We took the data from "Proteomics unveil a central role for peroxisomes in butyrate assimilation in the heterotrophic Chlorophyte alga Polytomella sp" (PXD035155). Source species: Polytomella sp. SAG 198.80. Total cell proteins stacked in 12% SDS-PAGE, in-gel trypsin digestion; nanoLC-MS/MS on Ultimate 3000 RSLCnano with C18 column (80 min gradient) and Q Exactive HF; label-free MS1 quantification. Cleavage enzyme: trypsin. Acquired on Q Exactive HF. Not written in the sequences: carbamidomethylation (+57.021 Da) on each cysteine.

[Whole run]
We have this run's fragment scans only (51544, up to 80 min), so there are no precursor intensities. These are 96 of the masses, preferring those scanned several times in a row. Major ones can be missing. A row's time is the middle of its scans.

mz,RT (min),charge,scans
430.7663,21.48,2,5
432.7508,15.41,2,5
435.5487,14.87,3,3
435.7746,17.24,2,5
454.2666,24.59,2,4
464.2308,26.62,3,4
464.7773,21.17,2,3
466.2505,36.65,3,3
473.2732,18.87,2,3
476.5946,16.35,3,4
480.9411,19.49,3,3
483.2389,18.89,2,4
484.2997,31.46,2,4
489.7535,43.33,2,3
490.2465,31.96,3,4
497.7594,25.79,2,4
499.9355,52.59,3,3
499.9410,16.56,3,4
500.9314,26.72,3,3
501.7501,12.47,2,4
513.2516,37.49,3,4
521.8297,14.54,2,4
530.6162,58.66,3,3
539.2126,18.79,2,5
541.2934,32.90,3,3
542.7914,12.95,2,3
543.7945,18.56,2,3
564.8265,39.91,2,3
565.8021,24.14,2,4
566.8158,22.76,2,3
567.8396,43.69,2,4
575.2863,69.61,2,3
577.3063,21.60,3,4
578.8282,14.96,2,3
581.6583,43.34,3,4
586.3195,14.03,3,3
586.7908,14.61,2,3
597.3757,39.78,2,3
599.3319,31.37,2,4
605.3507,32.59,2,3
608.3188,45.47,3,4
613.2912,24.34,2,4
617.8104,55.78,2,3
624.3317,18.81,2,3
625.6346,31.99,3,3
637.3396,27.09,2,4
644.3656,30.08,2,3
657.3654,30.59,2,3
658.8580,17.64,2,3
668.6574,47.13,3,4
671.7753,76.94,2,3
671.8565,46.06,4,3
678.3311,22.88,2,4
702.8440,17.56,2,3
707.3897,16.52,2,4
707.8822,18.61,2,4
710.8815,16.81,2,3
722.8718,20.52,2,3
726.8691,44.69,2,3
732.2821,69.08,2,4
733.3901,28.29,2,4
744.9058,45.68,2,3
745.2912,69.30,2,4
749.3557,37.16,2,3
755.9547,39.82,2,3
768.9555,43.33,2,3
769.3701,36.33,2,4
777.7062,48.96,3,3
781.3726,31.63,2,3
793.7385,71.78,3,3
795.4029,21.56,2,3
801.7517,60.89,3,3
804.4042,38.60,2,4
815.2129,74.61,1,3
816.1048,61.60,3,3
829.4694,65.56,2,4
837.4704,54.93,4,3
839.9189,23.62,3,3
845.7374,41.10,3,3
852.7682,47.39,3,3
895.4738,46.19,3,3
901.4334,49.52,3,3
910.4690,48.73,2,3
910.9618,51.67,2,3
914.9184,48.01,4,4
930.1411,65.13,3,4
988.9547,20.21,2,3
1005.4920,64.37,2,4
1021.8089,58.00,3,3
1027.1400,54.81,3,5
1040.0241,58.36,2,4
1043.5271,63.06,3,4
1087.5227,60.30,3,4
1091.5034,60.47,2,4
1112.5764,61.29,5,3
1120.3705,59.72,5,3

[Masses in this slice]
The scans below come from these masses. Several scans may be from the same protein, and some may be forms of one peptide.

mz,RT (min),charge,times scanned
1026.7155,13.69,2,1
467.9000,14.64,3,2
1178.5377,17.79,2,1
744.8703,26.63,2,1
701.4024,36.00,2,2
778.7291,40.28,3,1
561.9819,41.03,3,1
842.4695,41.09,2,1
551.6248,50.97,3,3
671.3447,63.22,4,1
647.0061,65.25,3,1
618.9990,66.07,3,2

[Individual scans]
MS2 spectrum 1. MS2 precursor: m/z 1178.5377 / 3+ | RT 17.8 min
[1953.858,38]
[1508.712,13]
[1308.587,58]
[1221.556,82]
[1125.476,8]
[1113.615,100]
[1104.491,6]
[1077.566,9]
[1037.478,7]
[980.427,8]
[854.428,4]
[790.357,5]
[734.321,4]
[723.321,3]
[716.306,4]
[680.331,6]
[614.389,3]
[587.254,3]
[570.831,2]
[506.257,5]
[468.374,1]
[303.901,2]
Matched peaks:
| m/z | ion |
|---|---|
| 506.257 | y4 |
| 1221.556 | y11 |
| 1308.587 | y12 +S |
| 1508.712 | y14 +SL |
| 1953.858 | y19 |
| 680.331 | b7 |
| 980.427 | b10 +NAD |
| 1037.478 | b11 +G |
| 790.357 | b18(2+) |
| 1104.491 | b25-17(2+) |
Plausible peptides:
1) GLSDGLHNADGGGGDGKAPSSSSSLSPSSSELDETTR via the M+1 peak | 60%
2) anything else | 40%
Protein: Uncharacterized protein (PPAR00522_LOCUS10826, A0A7S0UX72, Polytomella parva), if the peptide is right

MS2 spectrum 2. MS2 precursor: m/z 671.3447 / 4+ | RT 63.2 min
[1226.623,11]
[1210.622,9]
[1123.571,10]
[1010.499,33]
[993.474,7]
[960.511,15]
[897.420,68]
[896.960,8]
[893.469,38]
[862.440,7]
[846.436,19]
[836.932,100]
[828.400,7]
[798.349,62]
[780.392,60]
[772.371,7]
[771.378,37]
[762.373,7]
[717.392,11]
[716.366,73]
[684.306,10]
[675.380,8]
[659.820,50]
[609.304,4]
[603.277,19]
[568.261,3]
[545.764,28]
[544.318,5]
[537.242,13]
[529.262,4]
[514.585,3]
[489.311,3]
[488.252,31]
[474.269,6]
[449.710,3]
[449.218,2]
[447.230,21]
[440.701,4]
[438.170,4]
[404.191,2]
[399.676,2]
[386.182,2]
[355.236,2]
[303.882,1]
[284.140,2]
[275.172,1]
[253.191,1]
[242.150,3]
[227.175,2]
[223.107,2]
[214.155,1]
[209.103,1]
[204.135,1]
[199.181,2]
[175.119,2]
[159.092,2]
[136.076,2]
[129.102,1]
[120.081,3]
Matched peaks:
| m/z | ion |
|---|---|
| 175.119 | y1 +R |
| 447.230 | y4 +SQG |
| 762.373 | y7 +VTD |
| 488.252 | y9(2+) +GR |
| 545.764 | y10(2+) +D |
| 603.277 | y11(2+) +D |
| 659.820 | y12(2+) +L |
| 716.366 | y13(2+) +I |
| 780.392 | y14(2+) +Q |
| 836.932 | y15(2+) +L |
| 893.469 | y16(2+) +L |
| 209.103 | b2 +AH |
| 438.170 | b4 +ND |
| 537.242 | b5 +V |
| 684.306 | b6 +F |
| 798.349 | b7 +N |
| 399.676 | b7(2+) |
| 897.420 | b8 +V |
| 449.218 | b8(2+) |
| 1010.499 | b9 +L |
| 771.378 | y14-18(2+) |
| 440.701 | b8-17(2+) |
| 993.474 | b9-17 |
| 199.181 | int. LL-28 |
| 214.155 | int. LQ-28 |
| 227.175 | int. LL |
| 242.150 | int. LQ |
| 355.236 | int. LLQ |
| 474.269 | int. FNVL |
| 120.081 | immonium F |
Plausible peptides:
1) AHNDVFNVLLQILDDGRVTDSQGR | 99%
Protein: Uncharacterized protein (PPAR00522_LOCUS10826, A0A7S0UX72, Polytomella parva)

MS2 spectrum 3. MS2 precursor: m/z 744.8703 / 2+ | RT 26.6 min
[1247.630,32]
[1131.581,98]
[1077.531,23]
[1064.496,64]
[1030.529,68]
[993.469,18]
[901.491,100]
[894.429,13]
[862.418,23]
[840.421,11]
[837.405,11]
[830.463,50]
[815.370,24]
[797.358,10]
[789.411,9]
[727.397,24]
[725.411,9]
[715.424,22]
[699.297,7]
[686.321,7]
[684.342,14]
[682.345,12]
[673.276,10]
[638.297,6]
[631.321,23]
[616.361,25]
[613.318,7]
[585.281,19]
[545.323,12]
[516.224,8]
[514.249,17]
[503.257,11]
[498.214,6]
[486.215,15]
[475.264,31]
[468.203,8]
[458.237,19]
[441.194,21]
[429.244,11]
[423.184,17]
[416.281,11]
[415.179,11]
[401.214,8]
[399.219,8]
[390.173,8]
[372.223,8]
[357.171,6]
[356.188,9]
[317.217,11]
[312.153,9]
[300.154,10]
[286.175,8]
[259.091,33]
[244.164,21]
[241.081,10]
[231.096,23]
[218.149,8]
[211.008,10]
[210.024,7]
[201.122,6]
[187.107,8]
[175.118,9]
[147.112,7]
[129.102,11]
Matched peaks:
| m/z | ion |
|---|---|
| 147.112 | y1 +K |
| 218.149 | y2 +A |
| 317.217 | y3 +V |
| 416.281 | y4 +V |
| 545.323 | y5 +E |
| 616.361 | y6 +A |
| 715.424 | y7 +V |
| 830.463 | y8 +D |
| 901.491 | y9 +A |
| 1030.529 | y10 +E |
| 1131.581 | y11 +T |
| 259.091 | b2 +EE |
| 129.102 | y1-18 |
| 201.122 | y2-17 |
| 241.081 | b2-18 |
| 441.194 | b4-18 |
| 231.096 | a2 |
| 300.154 | int. VAE |
| 357.171 | int. ADVA |
| 399.219 | int. VAEV |
| 415.179 | int. EADV |
Plausible peptides:
1) EEVTEADVAEVVAK | 99%
Protein: Uncharacterized protein (PPAR00522_LOCUS10826, A0A7S0UX72, Polytomella parva)

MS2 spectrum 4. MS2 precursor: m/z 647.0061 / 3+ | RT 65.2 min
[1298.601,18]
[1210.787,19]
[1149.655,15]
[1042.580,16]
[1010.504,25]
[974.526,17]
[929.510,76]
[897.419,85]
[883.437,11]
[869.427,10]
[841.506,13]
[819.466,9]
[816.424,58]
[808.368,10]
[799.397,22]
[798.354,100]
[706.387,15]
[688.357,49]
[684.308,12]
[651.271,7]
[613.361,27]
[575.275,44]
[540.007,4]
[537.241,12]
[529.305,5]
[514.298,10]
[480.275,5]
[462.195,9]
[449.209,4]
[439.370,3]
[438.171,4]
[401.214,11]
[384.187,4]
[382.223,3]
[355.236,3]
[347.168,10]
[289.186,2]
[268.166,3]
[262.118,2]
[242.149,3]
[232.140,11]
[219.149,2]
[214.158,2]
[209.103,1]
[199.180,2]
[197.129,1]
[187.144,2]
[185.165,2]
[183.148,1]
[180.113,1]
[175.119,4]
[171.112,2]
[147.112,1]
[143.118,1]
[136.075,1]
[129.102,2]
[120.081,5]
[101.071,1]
Against scan 2, this peptide measures about 743.35 Da lighter. The peaks in common include scan 2's b4, b5, b6, b7, b8, b8(2+), b9 and y1.
Matched peaks:
| m/z | ion |
|---|---|
| 175.119 | y1 +R |
| 232.140 | y2 +G |
| 347.168 | y3 +D |
| 462.195 | y4 +D |
| 575.275 | y5 +L |
| 688.357 | y6 +I |
| 816.424 | y7 +Q |
| 929.510 | y8 +L |
| 1042.580 | y9 +L |
| 209.103 | b2 +AH |
| 438.171 | b4 +ND |
| 537.241 | b5 +V |
| 684.308 | b6 +F |
| 798.354 | b7 +N |
| 897.419 | b8 +V |
| 449.209 | b8(2+) |
| 1010.504 | b9 +L |
| 799.397 | y7-17 |
| 869.427 | a8 |
| 242.149 | int. LQ |
| 262.118 | int. FN |
| 355.236 | int. LLQ |
| 101.071 | immonium Q |
| 120.081 | immonium F |
Plausible peptides:
1) AHNDVFNVLLQILDDGR | 99%
Protein: Uncharacterized protein (PPAR00522_LOCUS10826, A0A7S0UX72, Polytomella parva)

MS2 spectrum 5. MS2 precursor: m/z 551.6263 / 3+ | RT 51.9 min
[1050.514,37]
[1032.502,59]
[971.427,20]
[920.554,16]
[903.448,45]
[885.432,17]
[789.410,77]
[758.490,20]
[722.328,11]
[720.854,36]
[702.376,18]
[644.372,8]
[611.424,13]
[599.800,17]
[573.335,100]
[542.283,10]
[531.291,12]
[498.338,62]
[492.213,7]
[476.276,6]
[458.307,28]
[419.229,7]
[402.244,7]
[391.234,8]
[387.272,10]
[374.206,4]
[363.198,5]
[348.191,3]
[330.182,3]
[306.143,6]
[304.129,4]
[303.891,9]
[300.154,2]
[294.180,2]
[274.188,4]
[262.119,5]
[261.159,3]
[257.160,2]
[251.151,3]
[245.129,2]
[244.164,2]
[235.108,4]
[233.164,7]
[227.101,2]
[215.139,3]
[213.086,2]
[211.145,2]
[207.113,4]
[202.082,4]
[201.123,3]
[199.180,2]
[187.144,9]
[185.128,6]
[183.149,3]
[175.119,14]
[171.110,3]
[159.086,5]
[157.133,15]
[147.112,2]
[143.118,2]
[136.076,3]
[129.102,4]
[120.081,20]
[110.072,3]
Matched peaks:
| m/z | ion |
|---|---|
| 175.119 | y1 +R |
| 274.188 | y2 +V |
| 387.272 | y3 +I |
| 458.307 | y4 +A |
| 573.335 | y5 +D |
| 702.376 | y6 +E |
| 789.410 | y7 +S |
| 903.448 | y8 +N |
| 1050.514 | y9 +F |
| 185.128 | b2 +AL |
| 257.160 | y2-17 |
| 885.432 | y8-18 |
| 1032.502 | y9-18 |
| 157.133 | a2 |
| 202.082 | int. NS |
| 207.113 | int. SF-28 |
| 233.164 | int. FL-28 |
| 235.108 | int. SF |
| 261.159 | int. FL |
| 262.119 | int. FN |
| 300.154 | int. DAI |
| 306.143 | int. ASF |
| 330.182 | int. SFL-18 |
| 348.191 | int. SFL |
| 419.229 | int. LASF |
| 120.081 | immonium F |
Plausible peptides:
1) ALASFLFNSEDAIVR | 99%
Protein: Uncharacterized protein (PPAR00522_LOCUS10826, A0A7S0UX72, Polytomella parva)

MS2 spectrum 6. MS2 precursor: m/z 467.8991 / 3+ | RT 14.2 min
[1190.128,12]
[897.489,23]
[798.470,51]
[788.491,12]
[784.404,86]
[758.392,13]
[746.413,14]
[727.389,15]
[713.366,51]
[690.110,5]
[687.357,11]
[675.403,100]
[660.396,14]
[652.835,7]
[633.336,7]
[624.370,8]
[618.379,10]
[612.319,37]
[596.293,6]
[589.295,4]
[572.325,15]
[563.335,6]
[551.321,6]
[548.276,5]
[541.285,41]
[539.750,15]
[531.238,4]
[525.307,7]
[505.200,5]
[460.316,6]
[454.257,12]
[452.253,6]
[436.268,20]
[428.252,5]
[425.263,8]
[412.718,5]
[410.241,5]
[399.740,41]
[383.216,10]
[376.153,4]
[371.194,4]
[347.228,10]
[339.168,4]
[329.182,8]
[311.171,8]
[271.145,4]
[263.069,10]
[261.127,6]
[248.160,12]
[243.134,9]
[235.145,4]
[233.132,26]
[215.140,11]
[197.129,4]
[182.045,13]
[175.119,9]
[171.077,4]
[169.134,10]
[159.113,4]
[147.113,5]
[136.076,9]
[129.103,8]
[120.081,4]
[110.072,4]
Matched peaks:
| m/z | ion |
|---|---|
| 175.119 | y1 +R |
| 383.216 | y3 +HA |
| 454.257 | y4 +A |
| 541.285 | y5 +S |
| 271.145 | y5(2+) |
| 612.319 | y6 +A |
| 713.366 | y7 +T |
| 784.404 | y8 +A |
| 897.489 | y9 +I |
| 263.069 | b2 +DM[Oxidation] |
| 376.153 | b3 +L |
| 505.200 | b4 +E |
| 110.072 | immonium H |
Plausible peptides:
1) DM[Oxidation]LEIATASAHAR | 99%
Protein: Uncharacterized protein (PPAR00522_LOCUS10826, A0A7S0UX72, Polytomella parva)
Looks chimeric with: TDGSGGGDADFLHR [z=3] - y3 425.263, y4 572.325, y5 687.357, y6 758.392

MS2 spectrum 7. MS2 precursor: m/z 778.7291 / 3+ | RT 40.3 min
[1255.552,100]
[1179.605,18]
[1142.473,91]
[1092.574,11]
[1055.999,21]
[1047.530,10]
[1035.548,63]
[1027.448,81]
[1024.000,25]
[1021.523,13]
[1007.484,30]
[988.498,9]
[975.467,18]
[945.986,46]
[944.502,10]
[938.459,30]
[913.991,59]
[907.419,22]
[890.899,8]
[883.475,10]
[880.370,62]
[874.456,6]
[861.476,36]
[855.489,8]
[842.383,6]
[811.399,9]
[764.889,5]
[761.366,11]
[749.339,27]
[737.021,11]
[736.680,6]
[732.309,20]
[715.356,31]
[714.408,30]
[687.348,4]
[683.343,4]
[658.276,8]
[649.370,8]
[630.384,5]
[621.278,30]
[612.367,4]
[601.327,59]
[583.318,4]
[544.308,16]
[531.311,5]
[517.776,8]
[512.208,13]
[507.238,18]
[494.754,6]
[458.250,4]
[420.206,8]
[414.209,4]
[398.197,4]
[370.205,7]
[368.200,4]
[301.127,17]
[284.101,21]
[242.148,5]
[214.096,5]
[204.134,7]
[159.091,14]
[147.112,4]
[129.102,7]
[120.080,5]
Matched peaks:
| m/z | ion |
|---|---|
| 147.112 | y1 +K |
| 204.134 | y2 +G |
| 544.308 | y6 |
| 601.327 | y7 +G |
| 714.408 | y8 +L |
| 861.476 | y9 +F |
| 945.986 | y18(2+) |
| 242.148 | b3 +AGL |
| 811.399 | b8 |
| 1021.523 | b10 +PI |
| 1092.574 | b11 +A |
| 1179.605 | b12 +S |
| 129.102 | y1-18 |
| 583.318 | y7-18 |
| 913.991 | y18-64(2+) |
| 1007.484 | b20-18(2+) |
| 368.200 | int. PNR |
| 649.370 | int. PNRPIA |
| 120.080 | immonium F |
Plausible peptides:
1) AGLSDPNRPIASFM[Oxidation]FLGPSGVGK | 99%
Protein: Uncharacterized protein (PPAR00522_LOCUS10826, A0A7S0UX72, Polytomella parva)

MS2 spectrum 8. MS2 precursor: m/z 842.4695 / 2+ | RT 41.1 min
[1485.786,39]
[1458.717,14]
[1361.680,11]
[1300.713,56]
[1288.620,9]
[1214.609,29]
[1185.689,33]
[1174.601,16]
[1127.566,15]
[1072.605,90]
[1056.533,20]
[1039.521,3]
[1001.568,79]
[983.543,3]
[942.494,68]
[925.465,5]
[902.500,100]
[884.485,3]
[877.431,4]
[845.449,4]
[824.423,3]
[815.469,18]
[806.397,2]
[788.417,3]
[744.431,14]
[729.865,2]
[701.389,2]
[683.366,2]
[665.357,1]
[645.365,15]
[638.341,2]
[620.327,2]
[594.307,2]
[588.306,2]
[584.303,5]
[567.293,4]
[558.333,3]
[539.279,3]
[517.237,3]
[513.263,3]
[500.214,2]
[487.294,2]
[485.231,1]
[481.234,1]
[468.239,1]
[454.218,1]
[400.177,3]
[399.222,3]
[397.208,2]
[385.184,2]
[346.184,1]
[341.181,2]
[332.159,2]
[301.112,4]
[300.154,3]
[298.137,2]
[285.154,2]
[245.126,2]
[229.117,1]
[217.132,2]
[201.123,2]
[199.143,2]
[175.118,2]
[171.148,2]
Matched peaks:
| m/z | ion |
|---|---|
| 175.118 | y1 +R |
| 487.294 | y4 +AIQ |
| 558.333 | y5 +A |
| 645.365 | y6 +S |
| 744.431 | y7 +V |
| 815.469 | y8 +A |
| 902.500 | y9 +S |
| 1001.568 | y10 +V |
| 1072.605 | y11 +A |
| 1185.689 | y12 +L |
| 1300.713 | y13 +D |
| 1485.786 | y15 +GQ |
| 199.143 | b2 +VV |
| 683.366 | b7 |
| 884.485 | y9-18 |
| 481.234 | b5-18 |
| 665.357 | b7-18 |
| 171.148 | a2 |
| 201.123 | int. DL-28 |
| 229.117 | int. DL |
| 285.154 | int. VGQ |
| 300.154 | int. DLA |
| 301.112 | int. GQD |
| 399.222 | int. DLAV |
| 400.177 | int. VGQD |
Plausible peptides:
1) VVGQDLAVSAVSAAIQR | 99%
Protein: Uncharacterized protein (PPAR00522_LOCUS10826, A0A7S0UX72, Polytomella parva)

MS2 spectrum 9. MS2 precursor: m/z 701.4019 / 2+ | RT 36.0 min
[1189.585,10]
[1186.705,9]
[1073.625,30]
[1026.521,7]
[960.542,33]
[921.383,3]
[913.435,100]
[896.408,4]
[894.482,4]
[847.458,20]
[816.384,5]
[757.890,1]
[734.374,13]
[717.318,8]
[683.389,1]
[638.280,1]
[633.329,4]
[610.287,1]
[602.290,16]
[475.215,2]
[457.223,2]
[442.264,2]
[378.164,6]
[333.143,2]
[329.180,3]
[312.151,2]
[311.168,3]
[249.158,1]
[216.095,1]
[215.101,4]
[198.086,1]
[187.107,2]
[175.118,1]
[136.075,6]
Matched peaks:
| m/z | ion |
|---|---|
| 175.118 | y1 +R |
| 633.329 | y6 |
| 734.374 | y7 +T |
| 847.458 | y8 +L |
| 960.542 | y9 +I |
| 1073.625 | y10 +I |
| 1186.705 | y11 +I |
| 216.095 | b2 +NT |
| 329.180 | b3 +I |
| 442.264 | b4 +I |
| 198.086 | b2-18 |
| 311.168 | b3-18 |
| 312.151 | b3-17 |
Plausible peptides:
1) NTIIILTSNLGSR | 99%
Protein: Uncharacterized protein (PPAR00522_LOCUS10826, A0A7S0UX72, Polytomella parva)

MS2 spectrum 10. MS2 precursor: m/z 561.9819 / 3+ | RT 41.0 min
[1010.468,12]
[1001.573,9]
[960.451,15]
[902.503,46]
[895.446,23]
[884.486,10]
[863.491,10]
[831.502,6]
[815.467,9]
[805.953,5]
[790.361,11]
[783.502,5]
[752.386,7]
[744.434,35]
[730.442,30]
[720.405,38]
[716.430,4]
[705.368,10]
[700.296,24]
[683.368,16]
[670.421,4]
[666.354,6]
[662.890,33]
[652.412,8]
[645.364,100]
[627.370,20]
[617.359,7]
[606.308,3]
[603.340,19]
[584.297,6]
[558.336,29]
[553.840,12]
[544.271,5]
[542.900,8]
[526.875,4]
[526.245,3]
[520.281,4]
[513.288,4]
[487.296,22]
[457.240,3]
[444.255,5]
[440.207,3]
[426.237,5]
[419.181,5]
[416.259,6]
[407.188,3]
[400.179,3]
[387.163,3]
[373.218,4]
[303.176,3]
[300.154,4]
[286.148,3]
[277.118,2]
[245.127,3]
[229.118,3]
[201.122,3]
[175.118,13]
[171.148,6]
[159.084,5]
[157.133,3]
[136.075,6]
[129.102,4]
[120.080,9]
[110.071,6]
The same neutral mass as scan 8, at another charge and at about the same time. Shared peaks include that scan's y1, y4, y5, y6, y7, y8, y9 and y10.
Matched peaks:
| m/z | ion |
|---|---|
| 175.118 | y1 +R |
| 303.176 | y2 +Q |
| 416.259 | y3 +I |
| 487.296 | y4 +A |
| 558.336 | y5 +A |
| 645.364 | y6 +S |
| 744.434 | y7 +V |
| 815.467 | y8 +A |
| 902.503 | y9 +S |
| 1001.573 | y10 +V |
| 683.368 | b7 |
| 286.148 | y2-17 |
| 884.486 | y9-18 |
| 171.148 | a2 |
| 201.122 | int. DL-28 |
| 229.118 | int. DL |
| 300.154 | int. DLA |
| 400.179 | int. VGQD |
Plausible peptides:
1) VVGQDLAVSAVSAAIQR | 99%
Protein: Uncharacterized protein (PPAR00522_LOCUS10826, A0A7S0UX72, Polytomella parva)

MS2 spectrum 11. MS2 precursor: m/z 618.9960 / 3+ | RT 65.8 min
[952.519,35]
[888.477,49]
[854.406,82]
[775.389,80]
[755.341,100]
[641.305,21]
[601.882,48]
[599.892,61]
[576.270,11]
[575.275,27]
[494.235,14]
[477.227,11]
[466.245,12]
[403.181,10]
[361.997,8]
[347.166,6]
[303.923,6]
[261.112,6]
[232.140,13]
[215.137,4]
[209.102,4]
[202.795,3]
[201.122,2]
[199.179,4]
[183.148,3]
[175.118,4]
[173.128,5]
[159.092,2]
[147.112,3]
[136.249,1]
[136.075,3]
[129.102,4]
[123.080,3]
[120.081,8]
Matched peaks:
| m/z | ion |
|---|---|
| 175.118 | y1 +R |
| 232.140 | y2 +G |
| 347.166 | y3 +D |
| 575.275 | y5 +LD |
| 775.389 | y7 +SI |
| 888.477 | y8 +L |
| 209.102 | b2 +AH |
| 494.235 | b5 +ADV |
| 641.305 | b6 +F |
| 755.341 | b7 +N |
| 854.406 | b8 +V |
| 173.128 | int. LS-28 |
| 201.122 | int. LS |
| 120.081 | immonium F |
Plausible peptides:
1) AHADVFNVLLSILDDGR | 99%
Protein: a variant or close relative of Uncharacterized protein (PPAR00522_LOCUS10826, A0A7S0UX72, Polytomella parva)

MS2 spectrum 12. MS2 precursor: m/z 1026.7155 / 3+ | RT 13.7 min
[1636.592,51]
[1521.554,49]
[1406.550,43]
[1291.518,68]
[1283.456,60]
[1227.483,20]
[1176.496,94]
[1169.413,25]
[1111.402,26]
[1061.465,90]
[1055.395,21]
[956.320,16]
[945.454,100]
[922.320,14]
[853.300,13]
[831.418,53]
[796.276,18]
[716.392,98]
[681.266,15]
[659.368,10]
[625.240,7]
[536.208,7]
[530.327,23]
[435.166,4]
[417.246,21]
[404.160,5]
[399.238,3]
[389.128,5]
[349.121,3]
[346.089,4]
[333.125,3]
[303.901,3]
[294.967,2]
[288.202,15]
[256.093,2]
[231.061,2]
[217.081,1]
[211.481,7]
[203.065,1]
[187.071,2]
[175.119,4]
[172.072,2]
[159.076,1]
Matched peaks:
| m/z | ion |
|---|---|
| 175.119 | y1 +R |
| 288.202 | y2 +I |
| 417.246 | y3 +E |
| 530.327 | y4 +I |
| 659.368 | y5 +E |
| 716.392 | y6 +G |
| 831.418 | y7 +D |
| 1061.465 | y9 +DD |
| 1176.496 | y10 +D |
| 1291.518 | y11 +D |
| 1406.550 | y12 +D |
| 1521.554 | y13 +D |
| 1636.592 | y14 +D |
| 172.072 | b3 +GGG |
| 796.276 | b8 |
| 853.300 | b9 +G |
| 1111.402 | b13 |
| 1283.456 | b15 +GD |
| 399.238 | y3-18 |
| 922.320 | b10-18 |
| 159.076 | int. GT |
| 187.071 | int. GE |
| 203.065 | int. DD-28 |
| 217.081 | int. TD |
| 231.061 | int. DD |
| 346.089 | int. DDD |
| 389.128 | int. DGTD |
Plausible peptides:
1) GGGEENDHGSGGGGDGTDDDDDDDDGEIEIR via the M+1 peak | 99%
Protein: Uncharacterized protein (PPAR00522_LOCUS10826, A0A7S0UX72, Polytomella parva)

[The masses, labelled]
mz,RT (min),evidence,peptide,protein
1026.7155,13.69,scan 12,GGGEENDHGSGGGGDGTDDDDDDDDGEIEIR via the M+1 peak,Uncharacterized protein (A0A7S0UX72)
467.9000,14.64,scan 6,DM[Oxidation]LEIATASAHAR,Uncharacterized protein (A0A7S0UX72)
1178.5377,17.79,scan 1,GLSDGLHNADGGGGDGKAPSSSSSLSPSSSELDETTR via the M+1 peak (uncertain),"Uncharacterized protein (A0A7S0UX72), if the peptide is right"
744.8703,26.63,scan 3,EEVTEADVAEVVAK,Uncharacterized protein (A0A7S0UX72)
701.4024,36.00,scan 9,NTIIILTSNLGSR,Uncharacterized protein (A0A7S0UX72)
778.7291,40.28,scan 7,AGLSDPNRPIASFM[Oxidation]FLGPSGVGK,Uncharacterized protein (A0A7S0UX72)
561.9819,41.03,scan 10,VVGQDLAVSAVSAAIQR,Uncharacterized protein (A0A7S0UX72)
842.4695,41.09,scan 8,VVGQDLAVSAVSAAIQR,Uncharacterized protein (A0A7S0UX72)
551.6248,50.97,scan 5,ALASFLFNSEDAIVR,Uncharacterized protein (A0A7S0UX72)
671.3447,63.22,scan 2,AHNDVFNVLLQILDDGRVTDSQGR,Uncharacterized protein (A0A7S0UX72)
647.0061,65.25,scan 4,AHNDVFNVLLQILDDGR,Uncharacterized protein (A0A7S0UX72)
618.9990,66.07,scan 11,AHADVFNVLLSILDDGR,a variant or close relative of Uncharacterized protein (A0A7S0UX72)

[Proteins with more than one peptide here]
- Scans 2, 3, 4, 5, 6, 7, 8, 9, 10, 11 and 12: 10 peptides of Uncharacterized protein (PPAR00522_LOCUS10826, A0A7S0UX72, Polytomella parva) or of its close relatives. Scan 1 may belong here too.